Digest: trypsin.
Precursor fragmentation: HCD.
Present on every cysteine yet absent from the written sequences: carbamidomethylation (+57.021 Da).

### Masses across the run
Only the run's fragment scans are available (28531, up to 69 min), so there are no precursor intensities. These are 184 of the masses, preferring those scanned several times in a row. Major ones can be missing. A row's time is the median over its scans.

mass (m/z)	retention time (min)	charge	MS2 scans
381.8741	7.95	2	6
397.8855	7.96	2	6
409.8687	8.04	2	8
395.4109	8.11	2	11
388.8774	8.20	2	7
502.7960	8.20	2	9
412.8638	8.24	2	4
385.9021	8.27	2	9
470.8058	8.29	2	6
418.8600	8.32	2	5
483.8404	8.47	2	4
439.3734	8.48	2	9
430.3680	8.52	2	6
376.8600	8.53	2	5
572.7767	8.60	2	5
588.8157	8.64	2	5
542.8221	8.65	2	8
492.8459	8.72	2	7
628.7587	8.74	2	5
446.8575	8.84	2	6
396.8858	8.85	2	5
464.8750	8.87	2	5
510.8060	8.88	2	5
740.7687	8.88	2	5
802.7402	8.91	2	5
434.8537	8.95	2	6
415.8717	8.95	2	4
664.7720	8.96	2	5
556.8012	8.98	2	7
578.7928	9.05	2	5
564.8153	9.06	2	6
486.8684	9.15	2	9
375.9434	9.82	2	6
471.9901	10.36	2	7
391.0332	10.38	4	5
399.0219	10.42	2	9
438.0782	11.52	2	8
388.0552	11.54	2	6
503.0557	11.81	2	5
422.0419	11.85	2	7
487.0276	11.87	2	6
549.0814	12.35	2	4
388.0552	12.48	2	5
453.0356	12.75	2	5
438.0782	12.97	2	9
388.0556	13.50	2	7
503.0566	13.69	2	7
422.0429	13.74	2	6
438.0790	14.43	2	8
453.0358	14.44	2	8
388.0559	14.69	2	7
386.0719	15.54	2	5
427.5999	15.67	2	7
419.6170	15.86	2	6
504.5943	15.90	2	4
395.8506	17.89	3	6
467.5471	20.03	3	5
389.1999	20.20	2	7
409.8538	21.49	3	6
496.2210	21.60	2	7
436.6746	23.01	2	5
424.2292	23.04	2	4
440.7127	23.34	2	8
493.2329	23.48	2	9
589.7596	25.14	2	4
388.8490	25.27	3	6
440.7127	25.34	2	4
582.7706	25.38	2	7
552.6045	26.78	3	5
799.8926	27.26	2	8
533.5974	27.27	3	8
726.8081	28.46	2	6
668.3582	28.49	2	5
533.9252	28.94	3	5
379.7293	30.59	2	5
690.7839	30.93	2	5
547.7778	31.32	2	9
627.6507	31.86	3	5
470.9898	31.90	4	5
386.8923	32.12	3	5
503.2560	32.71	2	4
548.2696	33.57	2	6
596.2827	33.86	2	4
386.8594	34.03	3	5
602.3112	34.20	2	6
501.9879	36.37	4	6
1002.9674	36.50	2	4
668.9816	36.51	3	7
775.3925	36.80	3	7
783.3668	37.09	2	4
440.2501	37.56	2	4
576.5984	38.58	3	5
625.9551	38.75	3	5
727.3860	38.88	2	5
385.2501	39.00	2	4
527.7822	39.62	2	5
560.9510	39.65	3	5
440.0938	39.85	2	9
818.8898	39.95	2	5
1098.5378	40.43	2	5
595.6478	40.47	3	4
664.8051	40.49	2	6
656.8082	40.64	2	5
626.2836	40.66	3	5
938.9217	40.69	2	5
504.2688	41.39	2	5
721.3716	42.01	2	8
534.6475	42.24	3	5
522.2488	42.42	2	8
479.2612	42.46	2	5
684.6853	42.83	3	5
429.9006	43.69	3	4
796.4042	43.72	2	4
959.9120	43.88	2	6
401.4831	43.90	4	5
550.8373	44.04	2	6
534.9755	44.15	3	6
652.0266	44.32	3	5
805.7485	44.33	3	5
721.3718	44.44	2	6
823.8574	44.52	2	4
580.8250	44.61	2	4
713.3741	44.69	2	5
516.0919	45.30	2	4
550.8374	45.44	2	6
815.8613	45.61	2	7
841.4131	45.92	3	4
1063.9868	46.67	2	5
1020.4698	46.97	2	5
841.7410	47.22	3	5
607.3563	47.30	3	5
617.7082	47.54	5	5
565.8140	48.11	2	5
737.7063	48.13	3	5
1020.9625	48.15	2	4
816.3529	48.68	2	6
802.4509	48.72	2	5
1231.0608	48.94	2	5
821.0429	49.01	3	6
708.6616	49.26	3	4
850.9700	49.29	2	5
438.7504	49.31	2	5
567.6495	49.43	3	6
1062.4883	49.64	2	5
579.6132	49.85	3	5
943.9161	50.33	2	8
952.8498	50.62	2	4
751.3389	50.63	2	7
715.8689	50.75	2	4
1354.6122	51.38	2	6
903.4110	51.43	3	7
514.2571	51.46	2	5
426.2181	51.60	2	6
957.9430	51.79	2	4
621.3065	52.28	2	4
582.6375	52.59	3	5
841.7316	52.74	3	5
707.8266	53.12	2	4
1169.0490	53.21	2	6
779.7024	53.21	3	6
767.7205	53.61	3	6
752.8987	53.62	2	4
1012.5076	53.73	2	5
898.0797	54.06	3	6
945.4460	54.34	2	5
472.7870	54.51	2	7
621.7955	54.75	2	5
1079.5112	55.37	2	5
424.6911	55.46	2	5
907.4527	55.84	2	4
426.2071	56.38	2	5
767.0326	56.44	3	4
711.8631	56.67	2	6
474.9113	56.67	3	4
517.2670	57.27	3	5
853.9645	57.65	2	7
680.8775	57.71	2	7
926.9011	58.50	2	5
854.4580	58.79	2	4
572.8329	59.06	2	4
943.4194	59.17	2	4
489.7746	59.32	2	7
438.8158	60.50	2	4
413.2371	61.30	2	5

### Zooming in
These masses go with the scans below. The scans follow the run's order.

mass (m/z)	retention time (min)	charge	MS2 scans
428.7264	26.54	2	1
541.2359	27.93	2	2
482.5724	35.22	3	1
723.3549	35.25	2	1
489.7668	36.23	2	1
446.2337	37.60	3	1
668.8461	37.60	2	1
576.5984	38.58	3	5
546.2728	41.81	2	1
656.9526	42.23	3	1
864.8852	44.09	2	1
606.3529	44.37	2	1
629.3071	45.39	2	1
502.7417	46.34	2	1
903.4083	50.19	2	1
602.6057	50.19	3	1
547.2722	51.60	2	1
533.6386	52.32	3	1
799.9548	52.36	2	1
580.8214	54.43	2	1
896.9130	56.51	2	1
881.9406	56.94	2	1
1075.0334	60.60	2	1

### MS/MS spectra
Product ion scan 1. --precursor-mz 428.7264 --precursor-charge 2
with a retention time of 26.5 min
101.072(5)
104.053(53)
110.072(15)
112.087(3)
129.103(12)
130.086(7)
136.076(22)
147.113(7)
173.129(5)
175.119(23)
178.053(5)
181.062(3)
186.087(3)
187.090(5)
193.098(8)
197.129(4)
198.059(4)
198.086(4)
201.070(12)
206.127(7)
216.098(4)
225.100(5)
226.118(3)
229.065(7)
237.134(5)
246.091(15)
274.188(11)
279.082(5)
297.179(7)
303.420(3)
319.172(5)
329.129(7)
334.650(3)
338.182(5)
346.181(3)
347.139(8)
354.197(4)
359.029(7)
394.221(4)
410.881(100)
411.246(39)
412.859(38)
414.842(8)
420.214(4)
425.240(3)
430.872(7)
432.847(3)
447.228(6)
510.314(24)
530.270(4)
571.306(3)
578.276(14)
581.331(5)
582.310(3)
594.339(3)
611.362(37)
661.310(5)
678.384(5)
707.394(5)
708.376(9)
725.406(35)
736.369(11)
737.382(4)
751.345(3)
Best hit: MNTVHVR
Posterior probability: 0.99
Ions assigned: {"M immonium": 104.053, "y3+": 411.246, "y5+": 611.362, "y6+": 725.406, "y4+": 510.314, "y1+": 175.119, "b2+": 246.091, "H immonium": 110.072, "y2+": 274.188, "y6-NH3+": 708.376, "b3+": 347.139, "y5-H2O++": 297.179, "b2-NH3+": 229.065, "b3-H2O+": 329.129, "y6-H2O+": 707.394, "internal VH": 237.134, "internal TVH": 338.182, "y6-H2O++": 354.197, "internal NT": 216.098, "precursor-NH3++": 420.214, "y3-NH3+": 394.221, "internal NT-H2O": 198.086, "R-NH3 immonium": 112.087, "y5-NH3+": 594.339}

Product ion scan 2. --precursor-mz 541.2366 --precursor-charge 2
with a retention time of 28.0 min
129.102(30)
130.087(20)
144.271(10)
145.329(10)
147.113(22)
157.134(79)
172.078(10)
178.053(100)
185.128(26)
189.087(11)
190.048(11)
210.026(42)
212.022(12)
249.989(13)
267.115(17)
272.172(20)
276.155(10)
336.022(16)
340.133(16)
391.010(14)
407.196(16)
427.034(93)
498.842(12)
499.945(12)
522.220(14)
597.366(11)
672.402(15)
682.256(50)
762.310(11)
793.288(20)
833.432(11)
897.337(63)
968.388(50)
Best hit: LASQCDMEK
Posterior probability: 0.99
Ions assigned: {"a2+": 157.134, "y7+": 897.337, "y5+": 682.256, "y8+": 968.388, "y1-H2O+": 129.102, "b2+": 185.128, "y1+": 147.113, "y6-NH3+": 793.288, "y1-NH3+": 130.087, "y3+": 407.196, "y4+": 522.220, "y2+": 276.155}

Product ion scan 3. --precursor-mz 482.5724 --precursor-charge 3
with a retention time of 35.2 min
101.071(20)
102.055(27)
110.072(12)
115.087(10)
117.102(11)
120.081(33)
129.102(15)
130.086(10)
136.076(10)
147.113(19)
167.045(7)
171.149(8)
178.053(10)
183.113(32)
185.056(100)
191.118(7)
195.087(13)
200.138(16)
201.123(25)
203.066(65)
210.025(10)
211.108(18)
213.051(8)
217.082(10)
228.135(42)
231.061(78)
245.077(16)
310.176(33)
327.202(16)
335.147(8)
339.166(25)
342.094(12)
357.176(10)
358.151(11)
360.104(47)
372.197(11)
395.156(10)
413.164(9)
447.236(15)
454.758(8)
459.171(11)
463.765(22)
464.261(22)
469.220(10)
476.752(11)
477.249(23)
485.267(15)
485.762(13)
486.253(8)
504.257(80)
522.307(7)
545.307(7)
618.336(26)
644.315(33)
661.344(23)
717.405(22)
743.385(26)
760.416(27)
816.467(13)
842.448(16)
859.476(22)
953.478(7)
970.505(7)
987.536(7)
Best hit: DDEVQVVR[Deamidated]GHYK
Posterior probability: 0.90
Ions assigned: {"y4+": 504.257, "b2+": 231.061, "a2+": 203.066, "b3+": 360.104, "internal VQ": 228.135, "y2+": 310.176, "y5-NH3+": 644.315, "y6+": 760.416, "E immonium": 102.055, "y6-NH3+": 743.385, "internal EVQ-H2O": 339.166, "y5+": 661.344, "y7+": 859.476, "Q immonium": 101.071, "y1+": 147.113, "internal VQV": 327.202, "y7-NH3+": 842.448, "internal DE": 245.077, "internal VQ-CO": 200.138, "y3+": 447.236, "y1-H2O+": 129.102, "y8-NH3++": 485.762, "internal GH": 195.087, "b3-H2O+": 342.094, "H immonium": 110.072, "internal GHY": 358.151, "b4+": 459.171, "y6-NH3++": 372.197, "internal DE-CO": 217.082, "y1-NH3+": 130.086, "Y immonium": 136.076, "internal EVQ": 357.176, "b2-H2O+": 213.051, "y8-NH3+": 970.505, "y8+": 987.536}

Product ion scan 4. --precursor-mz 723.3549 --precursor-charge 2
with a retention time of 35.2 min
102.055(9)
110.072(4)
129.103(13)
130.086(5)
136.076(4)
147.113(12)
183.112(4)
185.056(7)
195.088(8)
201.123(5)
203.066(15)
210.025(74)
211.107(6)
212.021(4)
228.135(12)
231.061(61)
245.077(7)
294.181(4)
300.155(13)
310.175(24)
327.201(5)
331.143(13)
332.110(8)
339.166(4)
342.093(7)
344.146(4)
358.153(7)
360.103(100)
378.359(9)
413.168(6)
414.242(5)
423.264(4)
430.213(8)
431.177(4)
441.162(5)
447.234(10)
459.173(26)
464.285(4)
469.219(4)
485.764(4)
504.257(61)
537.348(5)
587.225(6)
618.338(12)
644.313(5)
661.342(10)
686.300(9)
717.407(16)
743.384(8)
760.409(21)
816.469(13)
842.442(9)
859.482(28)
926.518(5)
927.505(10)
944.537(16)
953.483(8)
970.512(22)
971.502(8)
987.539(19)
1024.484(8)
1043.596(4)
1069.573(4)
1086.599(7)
The same neutral mass as scan 3, at another charge and at about the same time. Shared peaks include scan 3's y1+, y2+, y3+, y4+, y5+, y6+, y7+ and y8+.
Best hit: DDEVQVVR[Deamidated]GHYK
Posterior probability: 0.90
Ions assigned: {"b3+": 360.103, "y4+": 504.257, "b2+": 231.061, "y7+": 859.482, "b4+": 459.173, "y2+": 310.175, "y8-NH3+": 970.512, "y6+": 760.409, "y8+": 987.539, "a2+": 203.066, "y1-H2O+": 129.103, "y1+": 147.113, "internal VQ": 228.135, "y5+": 661.342, "y3+": 447.234, "y7-NH3+": 842.442, "E immonium": 102.055, "b6+": 686.300, "internal GH": 195.088, "a3+": 332.110, "y6-NH3+": 743.384, "y3-NH3+": 430.213, "internal GHY": 358.153, "b3-H2O+": 342.093, "internal DE": 245.077, "y9+": 1086.599, "b5+": 587.225, "y1-NH3+": 130.086, "y5-NH3+": 644.313, "b4-H2O+": 441.162, "internal VQV": 327.201, "a4+": 431.177, "y8-NH3++": 485.764, "y9-NH3+": 1069.573, "H immonium": 110.072, "Y immonium": 136.076, "internal DEV": 344.146}

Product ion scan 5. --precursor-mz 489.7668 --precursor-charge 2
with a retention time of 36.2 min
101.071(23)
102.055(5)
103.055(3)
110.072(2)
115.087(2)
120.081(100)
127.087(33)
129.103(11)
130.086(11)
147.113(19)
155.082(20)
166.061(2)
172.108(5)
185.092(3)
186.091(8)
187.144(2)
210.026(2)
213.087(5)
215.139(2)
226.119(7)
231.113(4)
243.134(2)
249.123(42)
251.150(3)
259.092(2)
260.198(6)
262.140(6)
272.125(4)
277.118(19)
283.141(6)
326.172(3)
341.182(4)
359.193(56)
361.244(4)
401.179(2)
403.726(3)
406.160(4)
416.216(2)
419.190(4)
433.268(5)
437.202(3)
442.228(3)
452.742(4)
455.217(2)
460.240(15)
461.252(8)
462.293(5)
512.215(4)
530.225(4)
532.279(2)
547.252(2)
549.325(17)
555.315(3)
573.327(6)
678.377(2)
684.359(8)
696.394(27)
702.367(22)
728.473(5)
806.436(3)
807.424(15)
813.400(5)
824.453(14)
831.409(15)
Best hit: GPQFSTTIK
Posterior probability: 0.99
Ions assigned: {"F immonium": 120.081, "a2+": 127.087, "y6+": 696.394, "Q immonium": 101.071, "b2+": 155.082, "y1+": 147.113, "y5+": 549.325, "y7-NH3+": 807.424, "y7+": 824.453, "y1-H2O+": 129.103, "y1-NH3+": 130.086, "y8++": 461.252, "internal PQ": 226.119, "b3+": 283.141, "y2+": 260.198, "y4+": 462.293, "y3+": 361.244, "y8-NH3++": 452.742, "y7-H2O+": 806.436, "y7-H2O++": 403.726, "internal FSTT": 437.202, "internal TI": 215.139, "internal TI-CO": 187.144, "y6-H2O+": 678.377}
Probably co-isolated: FEELTPDK (2+, m/z 489.74): y2+ 262.140, b2+ 277.118, y3+ 359.193, b3+ 406.160, y4+ 460.240, y5+ 573.327, y6+ 702.367, y7+ 831.409

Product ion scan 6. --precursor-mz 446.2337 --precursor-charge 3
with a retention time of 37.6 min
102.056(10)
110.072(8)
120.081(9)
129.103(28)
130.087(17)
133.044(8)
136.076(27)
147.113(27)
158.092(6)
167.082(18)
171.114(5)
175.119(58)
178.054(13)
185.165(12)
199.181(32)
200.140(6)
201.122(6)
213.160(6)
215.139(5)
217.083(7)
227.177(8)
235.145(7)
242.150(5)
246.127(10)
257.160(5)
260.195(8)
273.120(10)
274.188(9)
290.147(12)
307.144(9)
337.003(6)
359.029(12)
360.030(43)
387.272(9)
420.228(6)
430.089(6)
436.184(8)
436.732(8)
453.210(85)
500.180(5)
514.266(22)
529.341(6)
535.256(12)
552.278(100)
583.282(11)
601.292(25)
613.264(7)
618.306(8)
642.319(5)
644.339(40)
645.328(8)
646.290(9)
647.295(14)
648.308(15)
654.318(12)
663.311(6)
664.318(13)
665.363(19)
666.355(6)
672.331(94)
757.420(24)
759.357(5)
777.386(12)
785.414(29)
Best hit: ERLDSAIVYDR
Posterior probability: 0.99
Ions assigned: {"y4+": 552.278, "b6+": 672.331, "y3+": 453.210, "y1+": 175.119, "a6+": 644.339, "b7+": 785.414, "Y immonium": 136.076, "b5+": 601.292, "a7+": 757.420, "b4+": 514.266, "y5+": 665.363, "b6-H2O+": 654.318, "internal IV-CO": 185.165, "y2+": 290.147, "y4-NH3+": 535.256, "b5-H2O+": 583.282, "y2-NH3+": 273.120, "a1+": 102.056, "y3-NH3+": 436.184, "y1-NH3+": 158.092, "internal IV": 213.160}

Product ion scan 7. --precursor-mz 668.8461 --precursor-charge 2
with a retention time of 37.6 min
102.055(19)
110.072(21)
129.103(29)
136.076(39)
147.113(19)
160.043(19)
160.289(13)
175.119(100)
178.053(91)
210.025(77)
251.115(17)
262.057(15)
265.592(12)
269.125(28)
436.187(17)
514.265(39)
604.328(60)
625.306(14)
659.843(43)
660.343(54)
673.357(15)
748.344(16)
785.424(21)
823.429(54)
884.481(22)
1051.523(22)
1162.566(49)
The same neutral mass as scan 6, at another charge and at about the same time. Recurring here: that scan's b4+, b7+ and y1+.
Best hit: ERLDSAIVYDR
Posterior probability: 0.99
Ions assigned: {"y1+": 175.119, "y10++": 604.328, "precursor-NH3++": 660.343, "y7+": 823.429, "b10+": 1162.566, "precursor-H2O++": 659.843, "b4+": 514.265, "Y immonium": 136.076, "b2-NH3+": 269.125, "b8+": 884.481, "y9+": 1051.523, "b7+": 785.424, "a1+": 102.055, "y3-NH3+": 436.187}

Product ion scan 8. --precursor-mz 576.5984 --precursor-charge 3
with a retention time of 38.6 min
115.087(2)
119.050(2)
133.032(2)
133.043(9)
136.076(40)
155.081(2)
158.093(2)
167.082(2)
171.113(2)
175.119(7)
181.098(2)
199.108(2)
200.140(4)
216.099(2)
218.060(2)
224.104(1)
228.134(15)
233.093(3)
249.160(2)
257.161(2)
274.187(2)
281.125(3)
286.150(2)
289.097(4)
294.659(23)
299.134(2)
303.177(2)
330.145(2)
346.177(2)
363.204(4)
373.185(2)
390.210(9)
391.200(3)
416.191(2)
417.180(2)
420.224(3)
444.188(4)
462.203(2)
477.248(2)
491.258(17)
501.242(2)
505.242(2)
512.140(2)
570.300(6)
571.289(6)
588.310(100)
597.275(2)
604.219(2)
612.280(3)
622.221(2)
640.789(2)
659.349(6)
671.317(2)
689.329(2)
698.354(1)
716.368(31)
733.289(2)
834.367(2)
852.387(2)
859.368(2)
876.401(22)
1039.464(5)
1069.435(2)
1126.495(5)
Best hit: GGLYGGPSYCGAPTSQR
Posterior probability: 0.99
Ions assigned: {"y5+": 588.310, "Y immonium": 136.076, "y7+": 716.368, "y5++": 294.659, "y8+": 876.401, "y4+": 491.258, "b3+": 228.134, "C(cam) immonium": 133.043, "y3+": 390.210, "y1+": 175.119, "y5-NH3+": 571.289, "y6+": 659.349, "y5-H2O+": 570.300, "y10+": 1126.495, "y9+": 1039.464, "a4+": 363.204, "internal CGA": 289.097, "a3+": 200.140, "b4+": 391.200, "y11++": 612.280, "internal GGPS": 299.134, "b8-H2O+": 671.317, "internal CG": 218.060, "b11+": 1069.435, "a6+": 477.248, "internal GL": 171.113, "b8+": 689.329, "b4-H2O+": 373.185, "y2-NH3+": 286.150, "internal GP": 155.081, "internal PT": 199.108, "y12++": 640.789, "b6+": 505.242, "y1-NH3+": 158.093, "y2+": 303.177, "internal PT-H2O": 181.098, "y8-NH3+": 859.368, "b9+": 852.387, "internal SQ": 216.099, "y7-H2O+": 698.354}

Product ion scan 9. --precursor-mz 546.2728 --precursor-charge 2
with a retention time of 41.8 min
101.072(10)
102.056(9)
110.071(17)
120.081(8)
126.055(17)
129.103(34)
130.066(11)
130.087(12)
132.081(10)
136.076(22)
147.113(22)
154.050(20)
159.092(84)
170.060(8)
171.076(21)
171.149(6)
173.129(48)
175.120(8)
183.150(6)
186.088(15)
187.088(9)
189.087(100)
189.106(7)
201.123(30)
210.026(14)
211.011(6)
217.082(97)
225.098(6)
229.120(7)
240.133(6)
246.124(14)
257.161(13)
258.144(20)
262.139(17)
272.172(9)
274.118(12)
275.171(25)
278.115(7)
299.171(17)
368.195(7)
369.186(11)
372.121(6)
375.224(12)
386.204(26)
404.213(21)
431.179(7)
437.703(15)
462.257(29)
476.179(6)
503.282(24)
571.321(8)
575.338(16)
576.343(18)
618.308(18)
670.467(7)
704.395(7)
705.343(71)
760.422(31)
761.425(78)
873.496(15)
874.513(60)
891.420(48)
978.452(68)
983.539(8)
Best hit: ISWSDVEQK
Posterior probability: 0.99
Ions assigned: {"W immonium": 159.092, "y6+": 705.343, "y8+": 978.452, "a2+": 173.129, "y7+": 891.420, "y1-H2O+": 129.103, "b2+": 201.123, "y3-H2O+": 386.204, "y2+": 275.171, "y4+": 503.282, "y1+": 147.113, "y3+": 404.213, "y2-NH3+": 258.144, "y5+": 618.308, "y7-NH3++": 437.703, "y2-H2O+": 257.161, "y1-NH3+": 130.087, "Q immonium": 101.072, "E immonium": 102.056, "internal SDVE": 431.179, "internal SWSD": 476.179}
Probably co-isolated: SELGQISLDK (2+, m/z 545.29): b2+ 217.082, y2+ 262.139, y3+ 375.224, y4+ 462.257, y5+ 575.338, y7+ 760.422

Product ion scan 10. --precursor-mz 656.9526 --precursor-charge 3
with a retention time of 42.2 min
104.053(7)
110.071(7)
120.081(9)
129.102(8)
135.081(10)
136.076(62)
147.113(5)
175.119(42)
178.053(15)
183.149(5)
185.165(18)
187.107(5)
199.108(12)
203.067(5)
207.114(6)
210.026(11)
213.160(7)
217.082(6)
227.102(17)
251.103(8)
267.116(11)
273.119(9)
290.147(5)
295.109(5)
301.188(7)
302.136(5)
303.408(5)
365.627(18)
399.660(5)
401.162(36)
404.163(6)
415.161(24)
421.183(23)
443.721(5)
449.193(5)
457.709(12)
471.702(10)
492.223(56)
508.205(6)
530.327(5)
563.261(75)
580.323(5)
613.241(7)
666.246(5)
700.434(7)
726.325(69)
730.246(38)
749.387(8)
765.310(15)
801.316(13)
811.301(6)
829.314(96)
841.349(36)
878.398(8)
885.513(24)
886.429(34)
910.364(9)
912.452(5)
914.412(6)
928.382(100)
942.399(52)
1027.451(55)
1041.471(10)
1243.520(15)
Best hit: TDM[Oxidation]DHNVIVSDYAAMDR
Posterior probability: 0.99
Ions assigned: {"y8+": 928.382, "b7+": 829.314, "y5+": 563.261, "y6+": 726.325, "Y immonium": 136.076, "y4+": 492.223, "y9+": 1027.451, "b8+": 942.399, "y1+": 175.119, "b6+": 730.246, "y7+": 841.349, "b7++": 415.161, "y3+": 421.183, "b6++": 365.627, "internal VI-CO": 185.165, "b11+": 1243.520, "a7+": 801.316, "b9+": 1041.471, "b8++": 471.702, "y2-NH3+": 273.119, "y8-H2O+": 910.364, "b8-CH4SO+": 878.398, "internal VI": 213.160, "H immonium": 110.071, "M immonium": 104.053, "b2+": 217.082, "y3-NH3+": 404.163, "b7-H2O+": 811.301, "internal SD": 203.067, "y2+": 290.147, "internal VSD": 302.136, "b6-CH4SO+": 666.246, "internal VS": 187.107}

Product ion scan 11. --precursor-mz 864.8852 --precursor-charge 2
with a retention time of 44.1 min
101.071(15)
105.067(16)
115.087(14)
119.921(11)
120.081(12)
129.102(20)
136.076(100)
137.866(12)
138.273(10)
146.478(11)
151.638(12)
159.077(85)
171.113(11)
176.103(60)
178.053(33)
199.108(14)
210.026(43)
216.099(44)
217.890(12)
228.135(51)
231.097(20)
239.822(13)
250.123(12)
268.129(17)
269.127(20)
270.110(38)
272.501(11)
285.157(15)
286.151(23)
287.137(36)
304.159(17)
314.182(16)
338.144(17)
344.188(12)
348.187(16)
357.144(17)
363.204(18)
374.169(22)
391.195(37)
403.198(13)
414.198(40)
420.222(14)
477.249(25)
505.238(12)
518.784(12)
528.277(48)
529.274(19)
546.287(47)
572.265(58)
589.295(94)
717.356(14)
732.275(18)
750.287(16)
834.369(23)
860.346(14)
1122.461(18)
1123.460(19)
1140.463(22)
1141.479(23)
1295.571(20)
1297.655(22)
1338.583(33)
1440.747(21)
Relative to scan 8, the neutral mass is about 0.98 Da heavier. Shared peaks include scan 8's b3+, b4+ and b6+. Shifted by that mass: that scan's y1+ to 176.103, y2+ to 304.159, y5+ to 589.295, y7+ to 717.356.
Best hit: GGLYGGPSYCGAPTSQR[Deamidated]
Posterior probability: 0.90
Ions assigned: {"Y immonium": 136.076, "y5+": 589.295, "y1-NH3+": 159.077, "y1+": 176.103, "y5-NH3+": 572.265, "b3+": 228.135, "internal SQ": 216.099, "internal PTSQ": 414.198, "b4+": 391.195, "y2-NH3+": 287.137, "b14+": 1338.583, "a6+": 477.249, "y2-H2O+": 286.151, "b9-H2O+": 834.369, "y3-NH3+": 374.169, "b12+": 1140.463, "b12-H2O+ isotope": 1123.460, "b12-H2O+": 1122.461, "a4+": 363.204, "y2+": 304.159, "Q immonium": 101.071, "internal PT": 199.108, "y7+": 717.356, "y8-NH3+": 860.346, "b6+": 505.238, "internal GL": 171.113}

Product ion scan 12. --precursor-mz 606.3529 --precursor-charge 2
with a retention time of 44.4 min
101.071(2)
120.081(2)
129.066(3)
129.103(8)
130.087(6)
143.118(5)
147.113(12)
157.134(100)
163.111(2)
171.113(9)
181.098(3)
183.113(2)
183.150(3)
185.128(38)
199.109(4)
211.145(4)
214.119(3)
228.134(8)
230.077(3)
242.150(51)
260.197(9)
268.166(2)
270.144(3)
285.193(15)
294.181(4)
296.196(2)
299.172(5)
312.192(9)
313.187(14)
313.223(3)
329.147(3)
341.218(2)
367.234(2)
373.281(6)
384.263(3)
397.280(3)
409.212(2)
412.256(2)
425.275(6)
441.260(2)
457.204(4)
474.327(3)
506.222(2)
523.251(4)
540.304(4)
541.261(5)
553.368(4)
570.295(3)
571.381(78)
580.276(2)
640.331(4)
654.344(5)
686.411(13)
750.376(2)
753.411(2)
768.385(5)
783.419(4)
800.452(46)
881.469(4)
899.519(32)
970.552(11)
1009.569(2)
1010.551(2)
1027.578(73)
Best hit: ALGAVNDPTLLK
Posterior probability: 0.99
Ions assigned: {"a2+": 157.134, "y5+": 571.381, "y10+": 1027.578, "b3+": 242.150, "y7+": 800.452, "b2+": 185.128, "y8+": 899.519, "a4+": 285.193, "b4+": 313.187, "y6+": 686.411, "y1+": 147.113, "y9+": 970.552, "y2+": 260.197, "internal PTL": 312.192, "internal LG": 171.113, "y1-H2O+": 129.103, "internal GAV": 228.134, "y3+": 373.281, "internal PTLL": 425.275, "y1-NH3+": 130.087, "internal LG-CO": 143.118, "y5-H2O+": 553.368, "internal PTL-H2O": 294.181, "internal PT": 199.109, "y7-NH3+": 783.419, "a5+": 384.263, "y4+": 474.327, "internal VND": 329.147, "internal GA": 129.066, "internal ND": 230.077, "internal VN": 214.119, "internal PT-H2O": 181.098, "internal GA-CO": 101.071, "internal LGAV": 341.218, "y10-NH3+": 1010.551, "y10-H2O+": 1009.569, "y8-H2O++": 441.260, "b5+": 412.256}

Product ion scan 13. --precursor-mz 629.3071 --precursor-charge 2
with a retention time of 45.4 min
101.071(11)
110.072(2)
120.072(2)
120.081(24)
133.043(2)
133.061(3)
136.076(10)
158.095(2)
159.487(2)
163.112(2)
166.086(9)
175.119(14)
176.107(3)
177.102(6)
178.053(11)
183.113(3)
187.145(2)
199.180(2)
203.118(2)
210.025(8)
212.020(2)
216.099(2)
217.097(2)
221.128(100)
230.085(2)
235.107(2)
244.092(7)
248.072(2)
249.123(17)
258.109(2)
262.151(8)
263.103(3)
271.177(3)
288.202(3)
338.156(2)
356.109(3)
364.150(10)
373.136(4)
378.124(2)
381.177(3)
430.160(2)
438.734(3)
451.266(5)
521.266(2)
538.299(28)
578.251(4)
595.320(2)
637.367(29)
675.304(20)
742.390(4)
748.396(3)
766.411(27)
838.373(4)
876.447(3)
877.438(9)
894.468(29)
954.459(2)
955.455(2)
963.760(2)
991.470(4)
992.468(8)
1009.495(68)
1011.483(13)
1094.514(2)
Best hit: TFDQEVSYLR
Posterior probability: 0.99
Ions assigned: {"a2+": 221.128, "y8+": 1009.495, "y5+": 637.367, "y7+": 894.468, "y4+": 538.299, "y6+": 766.411, "F immonium": 120.081, "b2+": 249.123, "y1+": 175.119, "Q immonium": 101.071, "Y immonium": 136.076, "b3+": 364.150, "y7-NH3+": 877.438, "y8-NH3+": 992.468, "internal DQ": 244.092, "y3+": 451.266, "internal DQE": 373.136, "internal FD": 263.103, "y6-H2O+": 748.396, "y7-H2O++": 438.734, "y2+": 288.202, "y2-NH3+": 271.177, "internal QE": 258.109, "y1-NH3+": 158.095, "internal FD-CO": 235.107, "internal DQ-CO": 216.099}

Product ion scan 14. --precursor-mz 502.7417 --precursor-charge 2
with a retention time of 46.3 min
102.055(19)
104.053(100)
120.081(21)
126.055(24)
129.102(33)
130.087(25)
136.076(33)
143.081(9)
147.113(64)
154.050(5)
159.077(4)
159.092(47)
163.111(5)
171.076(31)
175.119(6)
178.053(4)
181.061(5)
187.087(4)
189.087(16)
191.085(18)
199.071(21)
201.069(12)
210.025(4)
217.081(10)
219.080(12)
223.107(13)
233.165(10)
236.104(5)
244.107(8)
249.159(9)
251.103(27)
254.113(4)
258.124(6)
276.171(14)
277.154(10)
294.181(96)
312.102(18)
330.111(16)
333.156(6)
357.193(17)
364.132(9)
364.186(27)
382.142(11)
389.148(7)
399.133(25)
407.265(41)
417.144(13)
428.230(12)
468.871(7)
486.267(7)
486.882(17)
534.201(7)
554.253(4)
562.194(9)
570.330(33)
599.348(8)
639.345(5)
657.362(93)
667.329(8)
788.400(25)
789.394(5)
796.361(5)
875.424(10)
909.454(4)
Best hit: ESMSYLFK
Posterior probability: 0.99
Ions assigned: {"M immonium": 104.053, "y2+": 294.181, "y5+": 657.362, "y1+": 147.113, "y3+": 407.265, "y1-H2O+": 129.102, "Y immonium": 136.076, "y4+": 570.330, "internal SYL": 364.186, "internal SY": 251.103, "y6+": 788.400, "y1-NH3+": 130.087, "b2-H2O+": 199.071, "F immonium": 120.081, "a1+": 102.055, "internal SM-CO": 191.085, "a2+": 189.087, "b3-H2O+": 330.111, "y2-H2O+": 276.171, "internal SY-CO": 223.107, "b4-H2O+": 417.144, "internal SM-H2O": 201.069, "internal SM": 219.080, "internal MSY": 382.142, "y7+": 875.424, "y2-NH3+": 277.154, "b2+": 217.081, "internal MSY-H2O": 364.132, "y5-H2O+": 639.345}

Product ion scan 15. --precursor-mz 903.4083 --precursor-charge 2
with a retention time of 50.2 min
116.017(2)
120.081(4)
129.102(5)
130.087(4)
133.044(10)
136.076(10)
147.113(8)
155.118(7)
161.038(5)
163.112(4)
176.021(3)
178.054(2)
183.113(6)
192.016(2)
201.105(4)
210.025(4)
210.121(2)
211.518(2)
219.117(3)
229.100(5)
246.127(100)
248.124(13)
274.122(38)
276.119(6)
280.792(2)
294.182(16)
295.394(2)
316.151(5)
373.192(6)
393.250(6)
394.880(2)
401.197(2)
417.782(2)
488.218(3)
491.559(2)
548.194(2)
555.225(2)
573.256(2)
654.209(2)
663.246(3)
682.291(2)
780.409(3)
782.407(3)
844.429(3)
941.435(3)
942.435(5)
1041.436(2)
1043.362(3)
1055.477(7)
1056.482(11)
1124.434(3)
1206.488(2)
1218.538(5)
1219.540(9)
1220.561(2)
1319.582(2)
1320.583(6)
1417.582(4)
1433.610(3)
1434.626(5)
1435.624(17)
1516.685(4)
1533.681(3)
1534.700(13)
Best hit: CIVDTYNCCNLVFK
Posterior probability: 0.99
Ions assigned: {"a2+": 246.127, "b2+": 274.122, "y2+": 294.182, "a1+": 133.044, "Y immonium": 136.076, "y1+": 147.113, "b3+": 373.192, "y3+": 393.250, "internal VDT": 316.151, "y1-H2O+": 129.102, "F immonium": 120.081, "y1-NH3+": 130.087, "y6+": 780.409, "y11+": 1433.610, "b4+": 488.218, "internal CCNL": 548.194}

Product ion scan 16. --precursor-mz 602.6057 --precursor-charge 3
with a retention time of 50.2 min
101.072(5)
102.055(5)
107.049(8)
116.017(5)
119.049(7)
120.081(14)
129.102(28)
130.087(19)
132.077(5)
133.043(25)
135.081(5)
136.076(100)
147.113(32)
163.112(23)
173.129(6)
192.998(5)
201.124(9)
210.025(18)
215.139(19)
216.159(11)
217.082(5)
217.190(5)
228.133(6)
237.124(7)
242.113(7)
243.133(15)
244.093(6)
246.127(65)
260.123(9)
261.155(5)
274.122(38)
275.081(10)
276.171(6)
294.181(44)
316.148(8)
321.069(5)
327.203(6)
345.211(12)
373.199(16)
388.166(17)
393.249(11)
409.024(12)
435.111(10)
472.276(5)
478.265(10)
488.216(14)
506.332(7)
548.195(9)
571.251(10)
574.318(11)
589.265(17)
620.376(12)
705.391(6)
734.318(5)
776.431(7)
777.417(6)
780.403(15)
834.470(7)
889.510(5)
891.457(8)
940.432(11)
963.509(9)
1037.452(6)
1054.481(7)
The same neutral mass as scan 15, in a different charge state and at about the same time. Recurring here: scan 15's b2+, b4+, y1+, y2+, y3+ and y6+.
Best hit: CIVDTYNCCNLVFK
Posterior probability: 0.99
Ions assigned: {"Y immonium": 136.076, "a2+": 246.127, "y2+": 294.181, "b2+": 274.122, "y1+": 147.113, "y1-H2O+": 129.102, "a1+": 133.043, "y1-NH3+": 130.087, "internal CNL": 388.166, "b5+": 589.265, "y6+": 780.403, "F immonium": 120.081, "b4+": 488.216, "y5+": 620.376, "y7+": 940.432, "y3+": 393.249, "internal NC": 275.081, "internal NCC": 435.111, "b5-H2O+": 571.251, "internal CCNL": 548.195, "internal VDT": 316.148, "y8+": 1054.481, "y4+": 506.332, "y8-NH3+": 1037.452, "internal NL": 228.133, "internal NLV": 327.203, "y2-H2O+": 276.171, "b6-H2O+": 734.318, "internal DT": 217.082, "internal CC": 321.069}

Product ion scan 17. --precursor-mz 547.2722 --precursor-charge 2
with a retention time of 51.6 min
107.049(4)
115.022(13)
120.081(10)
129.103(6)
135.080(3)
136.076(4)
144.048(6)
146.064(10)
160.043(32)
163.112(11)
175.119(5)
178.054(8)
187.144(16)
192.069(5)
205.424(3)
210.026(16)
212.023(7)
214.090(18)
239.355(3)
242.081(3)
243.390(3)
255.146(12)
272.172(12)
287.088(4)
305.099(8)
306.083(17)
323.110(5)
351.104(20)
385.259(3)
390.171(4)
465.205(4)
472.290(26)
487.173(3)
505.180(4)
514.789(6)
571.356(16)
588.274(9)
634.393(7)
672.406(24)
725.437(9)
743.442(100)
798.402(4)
Best hit: unknown

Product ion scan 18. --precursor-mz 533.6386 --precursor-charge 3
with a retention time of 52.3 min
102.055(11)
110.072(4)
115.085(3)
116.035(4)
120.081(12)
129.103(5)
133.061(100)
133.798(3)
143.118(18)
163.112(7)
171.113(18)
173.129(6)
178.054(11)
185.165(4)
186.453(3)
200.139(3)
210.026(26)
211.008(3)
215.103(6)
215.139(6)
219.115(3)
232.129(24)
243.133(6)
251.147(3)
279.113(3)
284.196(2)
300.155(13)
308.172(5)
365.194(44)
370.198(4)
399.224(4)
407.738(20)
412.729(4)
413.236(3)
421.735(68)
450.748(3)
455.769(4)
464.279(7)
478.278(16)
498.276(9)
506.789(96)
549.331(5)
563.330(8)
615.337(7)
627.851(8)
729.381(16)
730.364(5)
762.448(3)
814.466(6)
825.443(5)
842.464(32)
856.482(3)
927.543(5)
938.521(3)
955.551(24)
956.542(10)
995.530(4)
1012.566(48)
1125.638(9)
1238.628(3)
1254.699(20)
Best hit: HLHNLNLIGIEIVN
Posterior probability: 0.99
Ions assigned: {"y1+": 133.061, "b9++": 506.789, "b7++": 421.735, "b9+": 1012.566, "b6++": 365.194, "b7+": 842.464, "b8+": 955.551, "y2+": 232.129, "b11+": 1254.699, "internal IG": 171.113, "internal IG-CO": 143.118, "b8++": 478.278, "b6+": 729.381, "internal GIE": 300.155, "E immonium": 102.055, "b9-NH3++": 498.276, "b11++": 627.851, "b10++": 563.330, "b5+": 615.337, "a7+": 814.466, "internal IE-CO": 215.139, "y2-NH3+": 215.103, "internal IE": 243.133, "b7-NH3+": 825.443, "b5++": 308.172, "y1-NH3+": 116.035, "H immonium": 110.072, "b7-H2O++": 412.729, "b3-H2O+": 370.198, "b8-NH3+": 938.521, "b2+": 251.147, "internal LIG": 284.196}

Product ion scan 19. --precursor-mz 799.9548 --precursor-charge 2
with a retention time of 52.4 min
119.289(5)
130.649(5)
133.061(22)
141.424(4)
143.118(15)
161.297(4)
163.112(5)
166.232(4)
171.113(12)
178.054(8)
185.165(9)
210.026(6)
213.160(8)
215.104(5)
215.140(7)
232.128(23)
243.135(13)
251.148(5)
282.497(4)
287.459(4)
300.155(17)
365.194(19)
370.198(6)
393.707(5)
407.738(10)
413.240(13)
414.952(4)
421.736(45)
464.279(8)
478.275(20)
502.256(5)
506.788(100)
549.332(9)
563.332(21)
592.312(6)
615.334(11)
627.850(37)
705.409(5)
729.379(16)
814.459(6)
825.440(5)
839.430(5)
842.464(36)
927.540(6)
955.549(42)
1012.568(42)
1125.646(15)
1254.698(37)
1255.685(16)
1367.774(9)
Same neutral mass as scan 18, at another charge and at about the same time. Shared peaks include that scan's b8++, b9+, b9++, b10++, b11+, b11++, y1+ and y2+.
Best hit: HLHNLNLIGIEIVN
Posterior probability: 0.99
Ions assigned: {"b9++": 506.788, "b7++": 421.736, "b8+": 955.549, "b9+": 1012.568, "b11++": 627.850, "b11+": 1254.698, "b7+": 842.464, "y2+": 232.128, "y1+": 133.061, "b10++": 563.332, "b8++": 478.275, "internal LHN": 365.194, "internal GIE": 300.155, "b6+": 729.379, "internal IG-CO": 143.118, "b10+": 1125.646, "internal IGIE": 413.240, "internal IE": 243.135, "internal IG": 171.113, "b5+": 615.334, "internal IV-CO": 185.165, "b12+": 1367.774, "internal IV": 213.160, "internal IE-CO": 215.140, "b3-H2O+": 370.198, "y2-NH3+": 215.104, "b2+": 251.148, "b4+": 502.256, "b7-NH3+": 825.440}

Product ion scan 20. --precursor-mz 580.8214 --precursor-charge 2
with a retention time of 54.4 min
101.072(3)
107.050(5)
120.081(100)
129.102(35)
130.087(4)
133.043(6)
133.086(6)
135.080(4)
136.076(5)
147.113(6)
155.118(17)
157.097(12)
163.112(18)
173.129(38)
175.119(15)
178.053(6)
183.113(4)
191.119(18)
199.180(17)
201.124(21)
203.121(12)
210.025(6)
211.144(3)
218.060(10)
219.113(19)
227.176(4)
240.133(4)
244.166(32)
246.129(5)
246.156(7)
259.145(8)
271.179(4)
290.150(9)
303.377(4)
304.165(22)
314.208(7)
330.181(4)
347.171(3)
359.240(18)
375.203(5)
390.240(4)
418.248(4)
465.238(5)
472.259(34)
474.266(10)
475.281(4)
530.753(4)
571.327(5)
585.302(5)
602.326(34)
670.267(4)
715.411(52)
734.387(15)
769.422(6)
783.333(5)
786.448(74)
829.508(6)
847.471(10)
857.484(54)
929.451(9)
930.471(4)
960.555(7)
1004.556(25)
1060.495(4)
Best hit: GVFAALQDIAR
Posterior probability: 0.90
Ions assigned: {"F immonium": 120.081, "y7+": 786.448, "y8+": 857.484, "y6+": 715.411, "a2+": 129.102, "y5+": 602.326, "y9+": 1004.556, "b3+": 304.165, "internal FA": 219.113, "y3+": 359.240, "internal FA-CO": 191.119, "y1+": 175.119, "b2+": 157.097, "y4+": 474.266, "internal FAA": 290.150, "y2+": 246.156, "y7-NH3+": 769.422, "b4+": 375.203, "y5-NH3+": 585.302, "Q immonium": 101.072}
Probably co-isolated: SIIIYVPMPK (2+, m/z 580.84): y1+ 147.113, b2+ 201.124, y2+ 244.166, b3+ 314.208, y4+ 472.259, y5+ 571.327, y6+ 734.387, y7+ 847.471, y8+ 960.555

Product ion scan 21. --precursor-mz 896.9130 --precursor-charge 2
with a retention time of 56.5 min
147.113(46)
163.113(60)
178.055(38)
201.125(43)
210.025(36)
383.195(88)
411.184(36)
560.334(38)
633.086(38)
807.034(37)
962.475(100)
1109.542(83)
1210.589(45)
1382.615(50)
Best hit: [Gln->pyro-Glu]-QADIGDTFDDTATQAIK
Posterior probability: 0.90
Ions assigned: {"y9+": 962.475, "y10+": 1109.542, "y1+": 147.113, "y11+": 1210.589, "y5+": 560.334, "b4+": 411.184}

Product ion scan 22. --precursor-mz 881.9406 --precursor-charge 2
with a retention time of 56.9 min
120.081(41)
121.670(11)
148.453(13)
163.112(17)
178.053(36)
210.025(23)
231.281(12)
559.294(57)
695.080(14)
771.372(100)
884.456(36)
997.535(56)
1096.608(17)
Best hit: AFFGDEVLLPDGNVNR
Posterior probability: 0.90
Ions assigned: {"y7+": 771.372, "y5+": 559.294, "y9+": 997.535, "F immonium": 120.081, "y8+": 884.456, "y10+": 1096.608}

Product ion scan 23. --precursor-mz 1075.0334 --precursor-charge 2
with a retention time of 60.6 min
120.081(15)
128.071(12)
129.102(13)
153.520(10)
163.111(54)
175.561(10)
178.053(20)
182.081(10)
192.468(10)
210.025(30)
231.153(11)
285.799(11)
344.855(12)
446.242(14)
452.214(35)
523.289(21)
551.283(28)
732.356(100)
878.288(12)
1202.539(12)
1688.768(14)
Best hit: none found

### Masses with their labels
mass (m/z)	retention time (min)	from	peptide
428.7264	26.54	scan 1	MNTVHVR
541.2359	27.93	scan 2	LASQCDMEK
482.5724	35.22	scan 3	DDEVQVVR[Deamidated]GHYK
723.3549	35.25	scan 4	DDEVQVVR[Deamidated]GHYK
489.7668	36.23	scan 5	GPQFSTTIK
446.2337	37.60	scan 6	ERLDSAIVYDR
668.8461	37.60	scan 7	ERLDSAIVYDR
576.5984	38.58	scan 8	GGLYGGPSYCGAPTSQR
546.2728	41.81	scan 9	ISWSDVEQK
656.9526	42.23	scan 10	TDM[Oxidation]DHNVIVSDYAAMDR
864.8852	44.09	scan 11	GGLYGGPSYCGAPTSQR[Deamidated]
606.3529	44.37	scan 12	ALGAVNDPTLLK
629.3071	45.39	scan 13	TFDQEVSYLR
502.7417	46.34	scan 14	ESMSYLFK
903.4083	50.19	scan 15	CIVDTYNCCNLVFK
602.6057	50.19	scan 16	CIVDTYNCCNLVFK
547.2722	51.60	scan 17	not assigned
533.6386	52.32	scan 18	HLHNLNLIGIEIVN
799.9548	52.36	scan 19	HLHNLNLIGIEIVN
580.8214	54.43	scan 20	GVFAALQDIAR
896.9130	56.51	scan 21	[Gln->pyro-Glu]-QADIGDTFDDTATQAIK
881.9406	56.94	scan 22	AFFGDEVLLPDGNVNR
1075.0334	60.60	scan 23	not assigned